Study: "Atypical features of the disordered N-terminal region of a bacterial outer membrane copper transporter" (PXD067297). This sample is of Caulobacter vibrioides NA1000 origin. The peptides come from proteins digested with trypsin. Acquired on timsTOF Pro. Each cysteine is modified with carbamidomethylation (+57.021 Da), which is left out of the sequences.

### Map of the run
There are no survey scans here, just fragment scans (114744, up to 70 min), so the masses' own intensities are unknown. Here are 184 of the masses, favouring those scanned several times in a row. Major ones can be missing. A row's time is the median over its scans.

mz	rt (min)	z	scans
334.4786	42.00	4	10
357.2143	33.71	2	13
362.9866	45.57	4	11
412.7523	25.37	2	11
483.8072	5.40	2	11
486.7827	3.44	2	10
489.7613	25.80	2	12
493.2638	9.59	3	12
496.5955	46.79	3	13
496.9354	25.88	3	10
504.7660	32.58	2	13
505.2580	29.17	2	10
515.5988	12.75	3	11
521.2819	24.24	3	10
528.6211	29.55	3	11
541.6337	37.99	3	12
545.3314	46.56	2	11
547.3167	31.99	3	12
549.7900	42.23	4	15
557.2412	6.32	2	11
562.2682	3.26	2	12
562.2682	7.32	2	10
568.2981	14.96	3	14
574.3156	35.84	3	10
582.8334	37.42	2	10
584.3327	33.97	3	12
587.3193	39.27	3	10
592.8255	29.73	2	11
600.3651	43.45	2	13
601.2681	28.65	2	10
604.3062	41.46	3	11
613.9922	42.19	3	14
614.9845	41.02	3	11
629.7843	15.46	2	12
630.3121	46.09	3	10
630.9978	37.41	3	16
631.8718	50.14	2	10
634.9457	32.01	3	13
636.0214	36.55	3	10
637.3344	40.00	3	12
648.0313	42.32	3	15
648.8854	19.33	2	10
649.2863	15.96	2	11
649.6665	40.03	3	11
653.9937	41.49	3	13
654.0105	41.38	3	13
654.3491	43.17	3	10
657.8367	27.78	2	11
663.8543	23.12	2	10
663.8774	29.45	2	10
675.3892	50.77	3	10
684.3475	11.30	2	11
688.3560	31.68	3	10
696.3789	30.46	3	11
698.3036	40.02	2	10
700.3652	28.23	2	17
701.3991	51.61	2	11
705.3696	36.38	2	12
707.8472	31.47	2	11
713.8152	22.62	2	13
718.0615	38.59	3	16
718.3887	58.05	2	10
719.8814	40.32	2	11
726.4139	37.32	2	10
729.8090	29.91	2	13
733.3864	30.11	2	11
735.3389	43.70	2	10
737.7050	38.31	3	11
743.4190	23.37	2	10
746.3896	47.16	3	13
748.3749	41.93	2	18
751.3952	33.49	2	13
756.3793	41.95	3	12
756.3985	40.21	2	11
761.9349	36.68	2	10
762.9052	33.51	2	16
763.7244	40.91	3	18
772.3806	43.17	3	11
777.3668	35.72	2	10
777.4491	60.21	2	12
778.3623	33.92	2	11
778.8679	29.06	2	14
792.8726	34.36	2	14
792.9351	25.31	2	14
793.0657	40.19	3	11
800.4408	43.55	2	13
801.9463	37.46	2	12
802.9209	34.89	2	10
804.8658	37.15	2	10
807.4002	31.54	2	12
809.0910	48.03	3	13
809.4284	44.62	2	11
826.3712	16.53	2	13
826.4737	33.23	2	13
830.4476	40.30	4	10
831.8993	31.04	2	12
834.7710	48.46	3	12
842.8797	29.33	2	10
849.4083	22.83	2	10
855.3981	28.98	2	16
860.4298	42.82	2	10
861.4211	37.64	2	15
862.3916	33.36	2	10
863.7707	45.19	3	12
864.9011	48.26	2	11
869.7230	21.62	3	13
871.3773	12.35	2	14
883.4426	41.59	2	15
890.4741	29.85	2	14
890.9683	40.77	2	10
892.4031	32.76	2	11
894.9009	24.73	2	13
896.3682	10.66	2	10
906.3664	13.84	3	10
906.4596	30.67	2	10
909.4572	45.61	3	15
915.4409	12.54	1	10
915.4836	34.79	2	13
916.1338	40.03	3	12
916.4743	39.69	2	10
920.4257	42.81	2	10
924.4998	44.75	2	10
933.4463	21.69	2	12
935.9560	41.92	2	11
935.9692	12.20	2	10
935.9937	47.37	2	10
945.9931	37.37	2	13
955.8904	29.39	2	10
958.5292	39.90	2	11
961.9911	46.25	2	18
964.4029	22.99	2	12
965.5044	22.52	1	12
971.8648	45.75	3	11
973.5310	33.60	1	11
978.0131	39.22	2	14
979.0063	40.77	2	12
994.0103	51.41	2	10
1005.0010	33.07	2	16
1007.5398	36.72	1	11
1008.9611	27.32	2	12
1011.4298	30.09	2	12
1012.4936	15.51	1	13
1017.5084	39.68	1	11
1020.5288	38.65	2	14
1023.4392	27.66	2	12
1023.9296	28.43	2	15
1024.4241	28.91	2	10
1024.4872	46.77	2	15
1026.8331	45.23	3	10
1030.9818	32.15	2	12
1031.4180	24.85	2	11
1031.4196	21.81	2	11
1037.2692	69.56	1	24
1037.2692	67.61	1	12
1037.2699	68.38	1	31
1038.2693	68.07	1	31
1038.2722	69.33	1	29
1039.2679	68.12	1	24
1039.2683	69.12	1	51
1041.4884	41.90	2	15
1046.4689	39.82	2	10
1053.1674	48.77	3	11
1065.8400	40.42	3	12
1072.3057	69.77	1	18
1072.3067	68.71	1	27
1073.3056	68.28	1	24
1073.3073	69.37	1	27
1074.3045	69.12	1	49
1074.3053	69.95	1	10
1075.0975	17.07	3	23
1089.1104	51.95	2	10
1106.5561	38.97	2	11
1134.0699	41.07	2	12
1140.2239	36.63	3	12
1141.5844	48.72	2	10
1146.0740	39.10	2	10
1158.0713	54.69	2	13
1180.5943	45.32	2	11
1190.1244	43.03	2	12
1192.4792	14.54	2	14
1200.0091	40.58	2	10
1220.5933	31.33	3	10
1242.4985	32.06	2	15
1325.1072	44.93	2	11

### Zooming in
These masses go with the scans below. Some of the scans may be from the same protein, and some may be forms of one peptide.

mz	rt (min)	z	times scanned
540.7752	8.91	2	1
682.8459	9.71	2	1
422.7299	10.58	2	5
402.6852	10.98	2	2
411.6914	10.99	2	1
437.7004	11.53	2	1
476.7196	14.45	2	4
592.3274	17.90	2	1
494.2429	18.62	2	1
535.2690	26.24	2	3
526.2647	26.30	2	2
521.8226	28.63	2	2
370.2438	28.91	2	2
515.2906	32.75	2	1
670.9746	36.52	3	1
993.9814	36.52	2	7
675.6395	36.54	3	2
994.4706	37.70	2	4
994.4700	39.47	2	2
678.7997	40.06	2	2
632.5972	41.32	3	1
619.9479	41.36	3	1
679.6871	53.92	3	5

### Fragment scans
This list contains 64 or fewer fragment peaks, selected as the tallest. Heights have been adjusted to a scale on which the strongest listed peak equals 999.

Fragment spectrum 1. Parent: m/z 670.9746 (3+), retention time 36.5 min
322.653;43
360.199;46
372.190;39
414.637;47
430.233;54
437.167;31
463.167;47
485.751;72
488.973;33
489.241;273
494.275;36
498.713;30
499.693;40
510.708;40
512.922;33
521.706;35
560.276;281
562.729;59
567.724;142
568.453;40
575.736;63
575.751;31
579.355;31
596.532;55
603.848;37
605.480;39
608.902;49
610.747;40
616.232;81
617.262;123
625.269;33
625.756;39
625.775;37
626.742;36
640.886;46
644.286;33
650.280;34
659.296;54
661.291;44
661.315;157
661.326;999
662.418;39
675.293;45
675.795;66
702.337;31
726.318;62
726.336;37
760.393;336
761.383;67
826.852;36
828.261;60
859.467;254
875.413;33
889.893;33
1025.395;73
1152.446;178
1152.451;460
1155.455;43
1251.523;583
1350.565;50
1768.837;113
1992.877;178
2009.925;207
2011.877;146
Fragment ions: 360.199: y_3+ +QGR; 489.241: y_4+ +E; 560.276: y_5+ +A; 661.326: y_6+ +T; 760.393: y_7+ +V; 859.467: y_8+ +V; 430.233: y_8++; 828.261: b_7+; 1152.451: b_10+ +PVQ; 1251.523: b_11+ +V; 1350.565: b_12+ +V; 322.653: y_6-NH3++; 372.190: y_7-NH3++; 485.751: y_9-NH3++; 875.413: y_16-H2O++
Peptide candidates:
- NEFNSPDPVQVVTAEQGR with an aluminium ion in place of three protons (+23.958 Da) (unlocalised)	possible
From: TonB-dependent outer membrane receptor (CCNA_01155, A0A0H3C8S1), if the peptide is right

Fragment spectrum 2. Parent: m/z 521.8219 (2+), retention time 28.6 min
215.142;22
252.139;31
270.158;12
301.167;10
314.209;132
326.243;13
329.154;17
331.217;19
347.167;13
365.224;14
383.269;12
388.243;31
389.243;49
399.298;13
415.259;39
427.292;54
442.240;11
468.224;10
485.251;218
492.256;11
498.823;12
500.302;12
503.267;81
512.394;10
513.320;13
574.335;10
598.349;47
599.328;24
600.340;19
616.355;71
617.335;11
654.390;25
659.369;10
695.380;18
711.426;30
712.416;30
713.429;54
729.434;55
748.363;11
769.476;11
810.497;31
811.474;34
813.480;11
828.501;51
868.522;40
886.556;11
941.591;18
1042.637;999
Fragment ions: 331.217: y_2+ +RR; 388.243: y_3+ +G; 503.267: y_4+ +N[Deamidated]; 252.139: y_4++; 616.355: y_5+ +L; 729.434: y_6+ +L; 365.224: y_6++; 828.501: y_7+ +V; 941.591: y_8+ +L; 215.142: b_2+ +TL; 314.209: b_3+ +V; 427.292: b_4+ +L; 712.416: b_7+ +LN[Deamidated]G; 868.522: b_8+ +R; 599.328: y_5-NH3+; 811.474: y_7-NH3+; 399.298: a_4+; 1042.637: p+; 326.243: int. LVL; 442.240: int. LN[Deamidated]GR
Peptide candidates:
- TLVLLN[Deamidated]GRR	probable
- TLVLIN[Deamidated]GRR	unlikely
From: TonB-dependent outer membrane receptor (CCNA_01155, A0A0H3C8S1)

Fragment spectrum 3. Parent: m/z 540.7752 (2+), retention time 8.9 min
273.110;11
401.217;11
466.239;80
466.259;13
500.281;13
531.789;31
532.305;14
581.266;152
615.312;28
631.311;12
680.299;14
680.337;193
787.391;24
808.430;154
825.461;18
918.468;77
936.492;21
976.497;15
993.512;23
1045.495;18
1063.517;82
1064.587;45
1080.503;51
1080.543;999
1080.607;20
Fragment ions: 466.239: y_3+ +YQR; 581.266: y_4+ +D; 680.337: y_5+ +V; 808.430: y_6+ +K; 936.492: y_7+ +Q; 993.512: y_8+ +G; 401.217: b_4+; 500.281: b_5+ +V; 615.312: b_6+ +D; 918.468: y_7-H2O+; 976.497: y_8-NH3+; 1080.543: p+
Peptide candidates:
- SGQKVDYQR	confident
From: TonB-dependent outer membrane receptor (CCNA_01155, A0A0H3C8S1)

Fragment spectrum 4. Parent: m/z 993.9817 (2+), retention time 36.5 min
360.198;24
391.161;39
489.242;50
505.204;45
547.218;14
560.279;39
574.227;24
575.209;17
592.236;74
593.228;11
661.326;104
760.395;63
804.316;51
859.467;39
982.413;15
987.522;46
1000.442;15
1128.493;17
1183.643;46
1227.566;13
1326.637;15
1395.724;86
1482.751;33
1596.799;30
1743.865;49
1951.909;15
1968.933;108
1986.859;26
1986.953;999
Fragment ions: 360.198: y_3+ +QGR; 489.242: y_4+ +E; 560.279: y_5+ +A; 661.326: y_6+ +T; 760.395: y_7+ +V; 859.467: y_8+ +V; 987.522: y_9+ +Q; 1183.643: y_11+ +PV; 1395.724: y_13+ +PD; 1482.751: y_14+ +S; 1596.799: y_15+ +N; 1743.865: y_16+ +F; 391.161: b_3+ +NEF; 505.204: b_4+ +N; 592.236: b_5+ +S; 804.316: b_7+ +PD; 1000.442: b_9+ +PV; 1128.493: b_10+ +Q; 1227.566: b_11+ +V; 1326.637: b_12+ +V; 574.227: b_5-H2O+; 575.209: b_5-NH3+; 1986.953: p+
Peptide candidates:
- NEFNSPDPVQVVTAEQGR	confident
From: TonB-dependent outer membrane receptor (CCNA_01155, A0A0H3C8S1)

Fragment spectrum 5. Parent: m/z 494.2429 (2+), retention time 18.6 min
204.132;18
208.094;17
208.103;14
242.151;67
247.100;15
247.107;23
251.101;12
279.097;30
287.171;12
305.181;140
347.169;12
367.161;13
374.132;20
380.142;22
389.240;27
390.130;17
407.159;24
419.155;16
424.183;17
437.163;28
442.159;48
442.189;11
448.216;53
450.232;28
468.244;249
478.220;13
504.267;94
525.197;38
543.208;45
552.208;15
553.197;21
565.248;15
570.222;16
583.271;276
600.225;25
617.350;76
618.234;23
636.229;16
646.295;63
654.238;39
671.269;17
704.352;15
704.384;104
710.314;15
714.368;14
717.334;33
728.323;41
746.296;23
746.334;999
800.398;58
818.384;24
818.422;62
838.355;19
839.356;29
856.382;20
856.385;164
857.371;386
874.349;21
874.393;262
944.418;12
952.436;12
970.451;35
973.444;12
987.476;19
Fragment ions: 204.132: y_2+ +GK; 305.181: y_3+ +T; 468.244: y_4+ +Y; 583.271: y_5+ +D; 746.334: y_6+ +Y; 874.393: y_7+ +Q; 242.151: b_2+ +LQ; 287.171: y_3-H2O+; 450.232: y_4-H2O+; 728.323: y_6-H2O+; 856.385: y_7-H2O+; 857.371: y_7-NH3+; 987.476: p+; 251.101: int. YD-CO; 279.097: int. YD; 380.142: int. DYT; 407.159: int. QYD; 437.163: int. DYTG; 442.159: int. YDY; 543.208: int. YDYT; 570.222: int. QYDY
Peptide candidates:
- LQYDYTGK	confident
From: TonB-dependent outer membrane receptor (CCNA_01155, A0A0H3C8S1)

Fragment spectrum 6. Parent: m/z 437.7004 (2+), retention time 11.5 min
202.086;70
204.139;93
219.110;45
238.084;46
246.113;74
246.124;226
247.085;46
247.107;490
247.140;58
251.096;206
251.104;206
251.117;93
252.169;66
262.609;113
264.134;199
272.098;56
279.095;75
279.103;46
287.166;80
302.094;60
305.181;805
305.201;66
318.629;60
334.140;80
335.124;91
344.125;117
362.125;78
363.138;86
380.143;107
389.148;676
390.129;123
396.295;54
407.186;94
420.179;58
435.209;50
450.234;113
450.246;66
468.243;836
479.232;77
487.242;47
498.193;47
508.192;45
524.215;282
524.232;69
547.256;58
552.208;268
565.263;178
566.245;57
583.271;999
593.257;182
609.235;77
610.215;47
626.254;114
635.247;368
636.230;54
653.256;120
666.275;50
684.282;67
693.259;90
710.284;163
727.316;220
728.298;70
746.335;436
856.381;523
Relative to scan 5, this peptide measures about 113.09 Da lighter. The peaks in common include scan 5's y_3+, y_4+, y_5+ and y_6+.
Fragment ions: 305.181: y_3+ +TGK; 468.243: y_4+ +Y; 583.271: y_5+ +D; 746.335: y_6+ +Y; 450.234: y_4-H2O+; 565.263: y_5-H2O+; 566.245: y_5-NH3+; 389.148: b_3-H2O+; 390.129: b_3-NH3+; 552.208: b_4-H2O+; 653.256: b_5-H2O+; 264.134: a_2+; 251.104: int. YD-CO; 279.095: int. YD; 380.143: int. DYT
Peptide candidates:
- QYDYTGK	confident
From: TonB-dependent outer membrane receptor (CCNA_01155, A0A0H3C8S1)

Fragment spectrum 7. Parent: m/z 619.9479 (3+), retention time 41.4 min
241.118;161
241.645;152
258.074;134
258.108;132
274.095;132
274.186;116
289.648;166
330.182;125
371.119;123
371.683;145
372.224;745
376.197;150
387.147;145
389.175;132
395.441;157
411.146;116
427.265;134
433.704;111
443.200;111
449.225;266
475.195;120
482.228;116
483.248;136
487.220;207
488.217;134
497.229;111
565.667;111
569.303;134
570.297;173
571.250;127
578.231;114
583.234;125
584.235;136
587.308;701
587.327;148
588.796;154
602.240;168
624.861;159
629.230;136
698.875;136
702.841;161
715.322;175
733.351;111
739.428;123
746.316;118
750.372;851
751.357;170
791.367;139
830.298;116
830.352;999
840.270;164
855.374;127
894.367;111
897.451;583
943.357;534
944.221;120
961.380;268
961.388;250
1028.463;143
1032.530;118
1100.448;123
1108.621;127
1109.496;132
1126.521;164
Fragment ions: 372.224: y_3+ +PQK; 587.308: y_5+ +SQ; 750.372: y_6+ +Y; 897.451: y_7+ +F; 449.225: y_7++; 487.220: b_5+; 602.240: b_6+ +D; 715.322: b_7+ +L; 830.352: b_8+ +D; 961.388: b_9+ +M; 483.248: y_4-NH3+; 569.303: y_5-H2O+; 570.297: y_5-NH3+; 733.351: y_6-NH3+; 371.119: b_4-NH3+; 584.235: b_6-H2O+; 387.147: int. DGVD
Peptide candidates:
- NTDGVDLDMFYSQPQK	confident
From: TonB-dependent outer membrane receptor (CCNA_01155, A0A0H3C8S1)

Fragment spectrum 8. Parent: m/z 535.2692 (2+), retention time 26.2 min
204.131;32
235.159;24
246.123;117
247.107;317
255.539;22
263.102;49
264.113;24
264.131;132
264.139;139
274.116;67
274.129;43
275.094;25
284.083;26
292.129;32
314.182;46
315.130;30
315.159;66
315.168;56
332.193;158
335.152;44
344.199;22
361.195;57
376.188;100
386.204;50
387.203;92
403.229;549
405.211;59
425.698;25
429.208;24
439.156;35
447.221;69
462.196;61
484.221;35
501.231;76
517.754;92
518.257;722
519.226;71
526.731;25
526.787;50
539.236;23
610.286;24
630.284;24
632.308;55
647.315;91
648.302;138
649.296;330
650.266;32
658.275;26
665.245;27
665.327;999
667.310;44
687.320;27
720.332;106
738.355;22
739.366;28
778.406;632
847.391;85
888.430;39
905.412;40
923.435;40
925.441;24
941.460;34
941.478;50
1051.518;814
Fragment ions: 204.131: y_2+ +GK; 332.193: y_3+ +Q; 403.229: y_4+ +A; 518.257: y_5+ +D; 665.327: y_6+ +F; 778.406: y_7+ +I; 941.478: y_8+ +Y; 292.129: b_2+ +QY; 405.211: b_3+ +I; 667.310: b_5+ +FD; 738.355: b_6+ +A; 923.435: b_8+ +QG; 314.182: y_3-H2O+; 315.168: y_3-NH3+; 386.204: y_4-NH3+; 501.231: y_5-NH3+; 647.315: y_6-H2O+; 648.302: y_6-NH3+; 274.116: b_2-H2O+; 387.203: b_3-H2O+; 649.296: b_5-H2O+; 720.332: b_6-H2O+; 905.412: b_8-H2O+; 264.131: a_2+; 263.102: int. FD; 315.130: int. DAQ; 376.188: int. IFD; 447.221: int. IFDA; 462.196: int. FDAQ
Peptide candidates:
- QYIFDAQGK	confident
From: TonB-dependent outer membrane receptor (CCNA_01155, A0A0H3C8S1)

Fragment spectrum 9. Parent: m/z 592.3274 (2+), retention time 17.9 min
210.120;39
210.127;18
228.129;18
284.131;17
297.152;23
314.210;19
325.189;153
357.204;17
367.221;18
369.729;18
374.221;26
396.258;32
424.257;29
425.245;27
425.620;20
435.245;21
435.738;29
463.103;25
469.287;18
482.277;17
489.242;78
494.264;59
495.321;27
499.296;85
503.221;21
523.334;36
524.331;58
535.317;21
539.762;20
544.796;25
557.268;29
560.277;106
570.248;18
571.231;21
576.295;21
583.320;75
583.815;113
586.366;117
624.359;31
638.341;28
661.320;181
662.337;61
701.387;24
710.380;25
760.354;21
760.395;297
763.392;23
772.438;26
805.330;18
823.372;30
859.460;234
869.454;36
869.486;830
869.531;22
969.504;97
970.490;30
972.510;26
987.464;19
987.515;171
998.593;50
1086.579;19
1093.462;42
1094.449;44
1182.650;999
Against scan 4, this peptide measures about 803.31 Da lighter. The peaks in common include scan 4's y_4+, y_5+, y_6+, y_7+, y_8+ and y_9+. Moved by the same mass: that scan's b_10+ to 325.189 (b_3+ here), b_11+ to 424.257 (b_4+ here), b_12+ to 523.334 (b_5+ here).
Fragment ions: 489.242: y_4+; 560.277: y_5+ +A; 661.320: y_6+ +T; 760.395: y_7+ +V; 859.460: y_8+ +V; 987.515: y_9+ +Q; 494.264: y_9++; 1086.579: y_10+ +V; 325.189: b_3+ +PVQ; 424.257: b_4+ +V; 523.334: b_5+ +V; 624.359: b_6+ +T; 969.504: y_9-H2O+; 970.490: y_9-NH3+; 396.258: a_4+; 583.320: p-H2O++; 583.815: p-NH3++
Peptide candidates:
- PVQVVTAEQGR	confident
From: TonB-dependent outer membrane receptor (CCNA_01155, A0A0H3C8S1)

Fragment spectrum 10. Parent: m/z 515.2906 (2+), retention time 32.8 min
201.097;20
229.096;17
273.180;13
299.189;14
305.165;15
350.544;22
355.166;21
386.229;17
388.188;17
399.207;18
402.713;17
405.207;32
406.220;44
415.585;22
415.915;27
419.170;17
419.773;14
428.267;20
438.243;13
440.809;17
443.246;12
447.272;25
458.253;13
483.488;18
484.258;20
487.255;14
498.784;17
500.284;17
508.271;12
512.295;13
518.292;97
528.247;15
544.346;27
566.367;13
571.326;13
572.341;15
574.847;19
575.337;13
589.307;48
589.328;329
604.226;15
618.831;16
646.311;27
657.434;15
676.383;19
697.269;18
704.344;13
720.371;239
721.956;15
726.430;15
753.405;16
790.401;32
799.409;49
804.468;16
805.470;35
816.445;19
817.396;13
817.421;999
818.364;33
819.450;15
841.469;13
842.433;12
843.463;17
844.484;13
Fragment ions: 405.207: y_3+ +TER; 518.292: y_4+ +I; 589.328: y_5+ +A; 720.371: y_6+ +M; 817.421: y_7+ +P; 512.295: b_5+; 726.430: b_7+ +IT; 388.188: y_3-NH3+; 500.284: y_4-H2O+; 571.326: y_5-H2O+; 799.409: y_7-H2O+
Peptide candidates:
- VLPMAITER	confident
From: TonB-dependent outer membrane receptor (CCNA_01155, A0A0H3C8S1)

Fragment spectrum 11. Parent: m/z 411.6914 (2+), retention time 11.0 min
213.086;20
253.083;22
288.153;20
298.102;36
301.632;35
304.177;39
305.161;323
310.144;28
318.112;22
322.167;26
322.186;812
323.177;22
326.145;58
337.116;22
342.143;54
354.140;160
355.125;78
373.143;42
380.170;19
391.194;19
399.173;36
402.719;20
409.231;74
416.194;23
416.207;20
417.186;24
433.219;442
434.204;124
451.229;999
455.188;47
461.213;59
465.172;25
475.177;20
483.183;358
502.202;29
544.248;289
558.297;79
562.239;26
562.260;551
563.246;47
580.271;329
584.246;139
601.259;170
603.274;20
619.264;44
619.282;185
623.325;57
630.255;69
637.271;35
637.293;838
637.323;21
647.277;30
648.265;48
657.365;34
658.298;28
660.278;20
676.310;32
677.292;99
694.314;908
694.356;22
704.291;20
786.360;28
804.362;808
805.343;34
Fragment ions: 322.186: y_2+ +FR; 451.229: y_3+ +E; 580.271: y_4+ +E; 637.293: y_5+ +G; 694.314: y_6+ +G; 648.265: b_6+; 304.177: y_2-H2O+; 305.161: y_2-NH3+; 433.219: y_3-H2O+; 434.204: y_3-NH3+; 562.260: y_4-H2O+; 563.246: y_4-NH3+; 619.282: y_5-H2O+; 310.144: y_5-H2O++; 676.310: y_6-H2O+; 677.292: y_6-NH3+; 354.140: b_4-H2O+; 355.125: b_4-NH3+; 483.183: b_5-H2O+; 630.255: b_6-H2O+
Peptide candidates:
- QGGEEFR	confident
From: TonB-dependent outer membrane receptor (CCNA_01155, A0A0H3C8S1)

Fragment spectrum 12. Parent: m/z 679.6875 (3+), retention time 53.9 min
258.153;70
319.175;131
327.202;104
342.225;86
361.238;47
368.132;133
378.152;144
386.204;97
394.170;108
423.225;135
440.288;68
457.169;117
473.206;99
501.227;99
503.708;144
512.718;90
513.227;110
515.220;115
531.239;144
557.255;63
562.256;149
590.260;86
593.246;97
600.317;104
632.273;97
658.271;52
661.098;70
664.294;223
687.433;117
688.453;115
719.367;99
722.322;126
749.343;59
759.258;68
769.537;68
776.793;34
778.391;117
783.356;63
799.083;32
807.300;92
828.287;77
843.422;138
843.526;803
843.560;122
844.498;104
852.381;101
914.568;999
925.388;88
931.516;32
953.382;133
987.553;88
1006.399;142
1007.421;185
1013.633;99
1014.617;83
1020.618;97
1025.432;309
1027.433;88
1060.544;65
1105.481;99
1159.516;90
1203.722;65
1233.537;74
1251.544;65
Fragment ions: 687.433: y_6+; 843.526: y_8+ +GV; 914.568: y_9+ +A; 1013.633: y_10+ +V; 531.239: b_6+; 953.382: b_10+; 1251.544: b_14+; 513.227: b_6-H2O+; 1006.399: b_11-H2O+; 1105.481: b_12-H2O+; 1233.537: b_14-H2O+; 925.388: a_10+; 327.202: int. VNI; 440.288: int. VNII
Peptide candidates:
- DGASSIYGSDAVAGVVNIITK	probable
From: TonB-dependent outer membrane receptor (CCNA_01155, A0A0H3C8S1)

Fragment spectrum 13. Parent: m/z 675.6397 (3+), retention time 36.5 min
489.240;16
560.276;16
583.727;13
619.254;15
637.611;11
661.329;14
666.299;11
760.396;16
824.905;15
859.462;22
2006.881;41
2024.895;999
Fragment ions: 489.240: y_4+; 560.276: y_5+ +A; 661.329: y_6+ +T; 760.396: y_7+ +V; 859.462: y_8+ +V; 2024.895: p+
Peptide candidates:
- NEFNSPDPVQVVTAEQGR with a potassium ion in place of a proton (+37.956 Da) (unlocalised)	possible
From: TonB-dependent outer membrane receptor (CCNA_01155, A0A0H3C8S1), if the peptide is right

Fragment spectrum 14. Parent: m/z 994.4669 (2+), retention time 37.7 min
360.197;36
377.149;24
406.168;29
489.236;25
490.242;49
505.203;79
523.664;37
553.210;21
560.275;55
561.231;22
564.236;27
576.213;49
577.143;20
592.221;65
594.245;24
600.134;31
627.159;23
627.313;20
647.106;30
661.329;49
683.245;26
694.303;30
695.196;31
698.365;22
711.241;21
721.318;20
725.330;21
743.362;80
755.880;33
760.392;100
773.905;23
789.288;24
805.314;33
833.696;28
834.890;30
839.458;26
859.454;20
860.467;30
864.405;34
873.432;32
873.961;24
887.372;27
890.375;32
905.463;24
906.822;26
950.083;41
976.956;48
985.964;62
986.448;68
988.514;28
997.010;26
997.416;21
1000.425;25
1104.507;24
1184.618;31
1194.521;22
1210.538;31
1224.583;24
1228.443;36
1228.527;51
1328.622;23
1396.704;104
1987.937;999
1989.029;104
Against scan 4, this peptide measures about 0.97 Da heavier. Shared peaks include that scan's b_4+, b_9+, y_3+, y_4+, y_5+, y_6+, y_7+ and y_8+. Shifted by that mass: that scan's b_11+ to 1228.527, y_9+ to 988.514, y_11+ to 1184.618, y_13+ to 1396.704.
Fragment ions: 360.197: y_3+ +QGR; 489.236: y_4+ +E; 560.275: y_5+ +A; 661.329: y_6+ +T; 760.392: y_7+ +V; 859.454: y_8+ +V; 988.514: y_9+ +Q[Deamidated]; 1184.618: y_11+ +PV; 1396.704: y_13+ +PD; 505.203: b_4+; 592.221: b_5+ +S; 1000.425: b_9+; 1228.527: b_11+ +Q[Deamidated]V; 743.362: y_7-NH3+; 864.405: y_16-NH3++; 1210.538: b_11-H2O+; 564.236: a_5+; 985.964: p-NH3++
Peptide candidates:
- NEFNSPDPVQ[Deamidated]VVTAEQGR	confident
From: TonB-dependent outer membrane receptor (CCNA_01155, A0A0H3C8S1)

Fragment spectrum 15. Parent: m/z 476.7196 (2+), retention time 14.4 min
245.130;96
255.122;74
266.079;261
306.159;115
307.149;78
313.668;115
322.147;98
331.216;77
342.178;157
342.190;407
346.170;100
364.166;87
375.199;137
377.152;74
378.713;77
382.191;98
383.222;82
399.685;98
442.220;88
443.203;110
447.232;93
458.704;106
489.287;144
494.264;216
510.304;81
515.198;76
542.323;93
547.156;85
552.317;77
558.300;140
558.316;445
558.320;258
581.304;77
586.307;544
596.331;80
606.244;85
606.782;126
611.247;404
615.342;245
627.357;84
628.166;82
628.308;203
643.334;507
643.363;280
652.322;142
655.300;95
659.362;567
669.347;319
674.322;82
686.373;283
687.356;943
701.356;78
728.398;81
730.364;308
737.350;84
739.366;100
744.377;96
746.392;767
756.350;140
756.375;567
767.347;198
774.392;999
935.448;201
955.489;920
Fragment ions: 266.079: y_2+ +SC; 611.247: y_5+ +PFT; 767.347: y_6+ +R; 342.190: b_3+ +GQR; 586.307: b_5+ +PF; 687.356: b_6+ +T; 774.392: b_7+ +S; 669.347: b_6-H2O+; 756.375: b_7-H2O+; 558.316: a_5+; 659.362: a_6+; 746.392: a_7+
Peptide candidates:
- GQRPFTSC	confident
From: TonB-dependent outer membrane receptor (CCNA_01155, A0A0H3C8S1)

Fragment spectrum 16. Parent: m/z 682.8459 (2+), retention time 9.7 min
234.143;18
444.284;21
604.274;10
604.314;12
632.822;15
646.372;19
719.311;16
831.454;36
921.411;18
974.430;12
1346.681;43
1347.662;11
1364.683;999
Fragment ions: 234.143: y_2+ +SK; 444.284: y_4+ +PI; 646.372: y_6+ +TT; 831.454: y_8+ +GQ; 719.311: b_7+; 921.411: b_9+ +TT; 1364.683: p+
Peptide candidates:
- TGSCKGQTTPISK	probable
From: TonB-dependent outer membrane receptor (CCNA_01155, A0A0H3C8S1)

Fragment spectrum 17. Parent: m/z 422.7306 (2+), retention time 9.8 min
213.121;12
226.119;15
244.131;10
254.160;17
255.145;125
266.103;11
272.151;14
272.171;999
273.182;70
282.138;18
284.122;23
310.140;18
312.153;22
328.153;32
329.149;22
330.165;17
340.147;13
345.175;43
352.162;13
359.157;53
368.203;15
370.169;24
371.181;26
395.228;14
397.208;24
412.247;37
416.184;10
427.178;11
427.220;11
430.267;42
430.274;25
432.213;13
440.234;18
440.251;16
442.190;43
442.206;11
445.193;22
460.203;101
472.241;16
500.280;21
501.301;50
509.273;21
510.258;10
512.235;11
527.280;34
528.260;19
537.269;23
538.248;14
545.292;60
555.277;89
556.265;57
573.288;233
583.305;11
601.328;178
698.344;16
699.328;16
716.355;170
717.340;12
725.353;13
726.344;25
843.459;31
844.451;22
Fragment ions: 272.171: y_2+ +PR; 500.280: y_4+ +ID; 601.328: y_5+ +T; 716.355: y_6+ +D; 244.131: b_2+ +KD; 345.175: b_3+ +T; 573.288: b_5+ +ID; 254.160: y_2-H2O+; 255.145: y_2-NH3+; 370.169: y_3-NH3+; 698.344: y_6-H2O+; 699.328: y_6-NH3+; 226.119: b_2-H2O+; 440.251: b_4-H2O+; 555.277: b_5-H2O+; 556.265: b_5-NH3+; 545.292: a_5+; 844.451: p+; 312.153: int. DTI-H2O; 330.165: int. DTI; 427.220: int. TIDP; 445.193: int. DTID
Peptide candidates:
- KDTIDPR	confident
From: TonB-dependent outer membrane receptor (CCNA_01155, A0A0H3C8S1)

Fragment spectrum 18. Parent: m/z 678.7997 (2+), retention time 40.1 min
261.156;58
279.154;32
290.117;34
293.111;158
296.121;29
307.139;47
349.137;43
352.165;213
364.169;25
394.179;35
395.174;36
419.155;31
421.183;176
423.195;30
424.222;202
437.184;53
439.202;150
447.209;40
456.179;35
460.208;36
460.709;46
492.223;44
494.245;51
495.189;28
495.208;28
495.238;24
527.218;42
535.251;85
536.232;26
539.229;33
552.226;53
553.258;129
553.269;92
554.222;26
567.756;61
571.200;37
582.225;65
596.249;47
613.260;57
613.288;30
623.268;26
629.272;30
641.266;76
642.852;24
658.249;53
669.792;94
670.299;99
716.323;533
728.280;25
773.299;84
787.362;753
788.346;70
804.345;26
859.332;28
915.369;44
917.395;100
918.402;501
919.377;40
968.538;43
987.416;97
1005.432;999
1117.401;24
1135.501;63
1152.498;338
Fragment ions: 261.156: y_2+ +NK; 424.222: y_3+ +Y; 553.258: y_4+ +E; 716.323: y_5+ +Y; 787.362: y_6+ +A; 394.179: y_6++; 918.402: y_7+ +M; 1005.432: y_8+ +S; 1152.498: y_9+ +F; 352.165: b_3+ +GFF; 439.202: b_4+ +S; 641.266: b_6+ +MA; 804.345: b_7+ +Y; 535.251: y_4-H2O+; 536.232: y_4-NH3+; 987.416: y_8-H2O+; 567.756: y_9-H2O++; 421.183: b_4-H2O+; 552.226: b_5-H2O+; 623.268: b_6-H2O+; 915.369: b_8-H2O+; 669.792: p-H2O++; 670.299: p-NH3++; 290.117: int. SMA; 293.111: int. YE; 437.184: int. FSMA; 456.179: int. YEY; 495.189: int. MAYE
Peptide candidates:
- GFFSMAYEYNK	confident
From: TonB-dependent outer membrane receptor (CCNA_01155, A0A0H3C8S1)

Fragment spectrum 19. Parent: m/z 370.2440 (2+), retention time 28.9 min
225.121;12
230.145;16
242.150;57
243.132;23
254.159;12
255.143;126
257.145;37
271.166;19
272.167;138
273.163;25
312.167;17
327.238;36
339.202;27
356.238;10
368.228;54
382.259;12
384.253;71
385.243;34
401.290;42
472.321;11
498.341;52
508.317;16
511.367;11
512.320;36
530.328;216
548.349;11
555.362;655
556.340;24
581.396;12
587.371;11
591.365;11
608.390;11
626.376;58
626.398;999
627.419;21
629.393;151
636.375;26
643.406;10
Fragment ions: 498.341: y_4+; 555.362: y_5+ +G; 626.398: y_6+ +A; 242.150: b_3+ +IAG; 254.159: y_2-H2O+; 255.143: y_2-NH3+; 368.228: y_3-NH3+
Peptide candidates:
- IAGLIPR	confident
From: TonB-dependent outer membrane receptor (CCNA_01155, A0A0H3C8S1)

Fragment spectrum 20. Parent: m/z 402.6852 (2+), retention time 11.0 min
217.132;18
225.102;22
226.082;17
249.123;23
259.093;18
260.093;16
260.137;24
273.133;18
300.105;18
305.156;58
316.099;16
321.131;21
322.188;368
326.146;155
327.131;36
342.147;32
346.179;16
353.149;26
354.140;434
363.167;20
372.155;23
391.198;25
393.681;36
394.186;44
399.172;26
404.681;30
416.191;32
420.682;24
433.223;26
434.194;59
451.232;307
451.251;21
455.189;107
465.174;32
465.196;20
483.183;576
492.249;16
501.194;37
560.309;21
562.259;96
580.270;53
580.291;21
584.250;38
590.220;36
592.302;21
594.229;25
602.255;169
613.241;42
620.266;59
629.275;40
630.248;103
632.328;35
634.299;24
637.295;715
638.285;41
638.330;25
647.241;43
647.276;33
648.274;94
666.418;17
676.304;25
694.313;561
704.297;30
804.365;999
Fragment ions: no ion series assigned
Peptide candidates: not identified

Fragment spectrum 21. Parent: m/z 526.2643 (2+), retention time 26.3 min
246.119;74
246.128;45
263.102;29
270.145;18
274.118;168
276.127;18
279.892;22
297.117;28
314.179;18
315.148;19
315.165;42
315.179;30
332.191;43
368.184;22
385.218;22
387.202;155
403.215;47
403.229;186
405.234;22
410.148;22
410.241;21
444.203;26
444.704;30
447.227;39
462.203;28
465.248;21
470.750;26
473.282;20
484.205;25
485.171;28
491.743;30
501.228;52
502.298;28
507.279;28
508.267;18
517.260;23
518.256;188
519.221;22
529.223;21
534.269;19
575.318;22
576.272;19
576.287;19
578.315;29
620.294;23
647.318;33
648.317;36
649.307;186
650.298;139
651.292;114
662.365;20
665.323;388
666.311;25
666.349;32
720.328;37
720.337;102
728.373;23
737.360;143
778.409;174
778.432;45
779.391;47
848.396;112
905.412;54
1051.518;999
Fragment ions: no ion series assigned
Peptide candidates: no confident match

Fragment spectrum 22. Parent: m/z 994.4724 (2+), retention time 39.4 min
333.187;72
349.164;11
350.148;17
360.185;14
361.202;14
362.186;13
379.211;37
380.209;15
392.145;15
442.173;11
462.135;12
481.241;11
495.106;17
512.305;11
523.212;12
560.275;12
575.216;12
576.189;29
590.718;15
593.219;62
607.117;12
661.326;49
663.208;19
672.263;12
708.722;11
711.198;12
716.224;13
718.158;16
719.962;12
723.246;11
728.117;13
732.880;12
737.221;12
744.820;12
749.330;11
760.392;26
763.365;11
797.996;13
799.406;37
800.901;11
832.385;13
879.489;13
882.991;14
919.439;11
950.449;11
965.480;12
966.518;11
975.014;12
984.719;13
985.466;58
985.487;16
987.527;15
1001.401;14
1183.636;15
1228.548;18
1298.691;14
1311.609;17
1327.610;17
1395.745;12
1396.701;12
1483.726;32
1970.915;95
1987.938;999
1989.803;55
The same precursor as scan 14, but 2 min later. A modification may sit on another residue here, which would move the fragments between the two sites. Shared peaks include scan 14's b_11+, y_5+, y_6+ and y_7+.
Fragment ions: 560.275: y_5+; 661.326: y_6+ +T; 760.392: y_7+ +V; 987.527: y_9+ +QV; 1183.636: y_11+ +PV; 1298.691: y_12+ +D; 1395.745: y_13+ +P; 392.145: b_3+ +N[Deamidated]EF; 593.219: b_5+ +NS; 1228.548: b_11+; 1327.610: b_12+ +V; 732.880: y_14-H2O++; 575.216: b_5-H2O+; 576.189: b_5-NH3+; 672.263: b_6-H2O+; 985.466: p-H2O++; 1987.938: p+
Peptide candidates:
- N[Deamidated]EFNSPDPVQVVTAEQGR	likely
From: TonB-dependent outer membrane receptor (CCNA_01155, A0A0H3C8S1), if the peptide is right

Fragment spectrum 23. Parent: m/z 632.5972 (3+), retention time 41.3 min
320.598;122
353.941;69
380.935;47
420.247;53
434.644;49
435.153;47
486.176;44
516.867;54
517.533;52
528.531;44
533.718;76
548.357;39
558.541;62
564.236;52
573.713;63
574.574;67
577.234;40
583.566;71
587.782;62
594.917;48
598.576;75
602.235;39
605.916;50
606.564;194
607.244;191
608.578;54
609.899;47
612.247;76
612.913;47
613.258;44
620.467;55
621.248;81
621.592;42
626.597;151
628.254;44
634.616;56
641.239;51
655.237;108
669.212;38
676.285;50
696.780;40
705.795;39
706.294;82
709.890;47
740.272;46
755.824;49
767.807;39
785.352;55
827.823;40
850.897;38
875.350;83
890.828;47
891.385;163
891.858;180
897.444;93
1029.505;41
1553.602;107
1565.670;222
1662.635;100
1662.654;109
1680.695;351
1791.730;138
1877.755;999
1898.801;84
Fragment ions: 897.444: y_7+; 1565.670: y_13+; 1680.695: y_14+ +D; 891.385: y_15++ +T; 602.235: b_6+; 696.780: y_11-NH3++; 1662.654: y_14-H2O+; 626.597: p-H2O+++
Peptide candidates:
- NTDGVDLDMFYSQPQK plus a calcium ion in place of two protons (+37.947 Da), site not determined	unlikely
From: TonB-dependent outer membrane receptor (CCNA_01155, A0A0H3C8S1), if the peptide is right

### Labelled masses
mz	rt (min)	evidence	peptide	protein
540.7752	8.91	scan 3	SGQKVDYQR	TonB-dependent outer membrane receptor (A0A0H3C8S1)
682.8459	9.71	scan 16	TGSCKGQTTPISK	TonB-dependent outer membrane receptor (A0A0H3C8S1)
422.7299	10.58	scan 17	KDTIDPR	TonB-dependent outer membrane receptor (A0A0H3C8S1)
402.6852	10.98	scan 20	unknown	-
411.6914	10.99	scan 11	QGGEEFR	TonB-dependent outer membrane receptor (A0A0H3C8S1)
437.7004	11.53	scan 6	QYDYTGK	TonB-dependent outer membrane receptor (A0A0H3C8S1)
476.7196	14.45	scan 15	GQRPFTSC	TonB-dependent outer membrane receptor (A0A0H3C8S1)
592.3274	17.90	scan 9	PVQVVTAEQGR	TonB-dependent outer membrane receptor (A0A0H3C8S1)
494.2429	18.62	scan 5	LQYDYTGK	TonB-dependent outer membrane receptor (A0A0H3C8S1)
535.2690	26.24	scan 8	QYIFDAQGK	TonB-dependent outer membrane receptor (A0A0H3C8S1)
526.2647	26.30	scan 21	unknown	-
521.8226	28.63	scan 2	TLVLLN[Deamidated]GRR	TonB-dependent outer membrane receptor (A0A0H3C8S1)
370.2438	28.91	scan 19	IAGLIPR	TonB-dependent outer membrane receptor (A0A0H3C8S1)
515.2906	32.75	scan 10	VLPMAITER	TonB-dependent outer membrane receptor (A0A0H3C8S1)
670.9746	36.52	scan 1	NEFNSPDPVQVVTAEQGR plus an aluminium ion in place of three protons (+23.958 Da), site not determined (only a guess)	TonB-dependent outer membrane receptor (A0A0H3C8S1), if the peptide is right
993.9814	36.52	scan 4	NEFNSPDPVQVVTAEQGR	TonB-dependent outer membrane receptor (A0A0H3C8S1)
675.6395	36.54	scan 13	NEFNSPDPVQVVTAEQGR plus a potassium ion in place of a proton (+37.956 Da), site not determined (only a guess)	TonB-dependent outer membrane receptor (A0A0H3C8S1), if the peptide is right
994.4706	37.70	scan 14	NEFNSPDPVQ[Deamidated]VVTAEQGR	TonB-dependent outer membrane receptor (A0A0H3C8S1)
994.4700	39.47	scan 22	N[Deamidated]EFNSPDPVQVVTAEQGR (uncertain)	TonB-dependent outer membrane receptor (A0A0H3C8S1), if the peptide is right
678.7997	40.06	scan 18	GFFSMAYEYNK	TonB-dependent outer membrane receptor (A0A0H3C8S1)
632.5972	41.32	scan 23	NTDGVDLDMFYSQPQK with a calcium ion in place of two protons (+37.947 Da) (unlocalised) (only a guess)	TonB-dependent outer membrane receptor (A0A0H3C8S1), if the peptide is right
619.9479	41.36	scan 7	NTDGVDLDMFYSQPQK	TonB-dependent outer membrane receptor (A0A0H3C8S1)
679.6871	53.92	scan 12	DGASSIYGSDAVAGVVNIITK	TonB-dependent outer membrane receptor (A0A0H3C8S1)

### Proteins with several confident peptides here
- Scans 2, 3, 4, 5, 6, 7, 8, 9, 10, 11, 12, 14, 15, 16, 17, 18 and 19: 16 peptides of TonB-dependent outer membrane receptor (CCNA_01155, A0A0H3C8S1). These scans cover residues 53-70, 122-130, 147-155, 161-181, 183-205, 217-227, 234-241, 244-252, 254-260, 288-302, 422-430 and 480-492 of its 977 residues. Scans 1, 13, 22 and 23 may belong here too.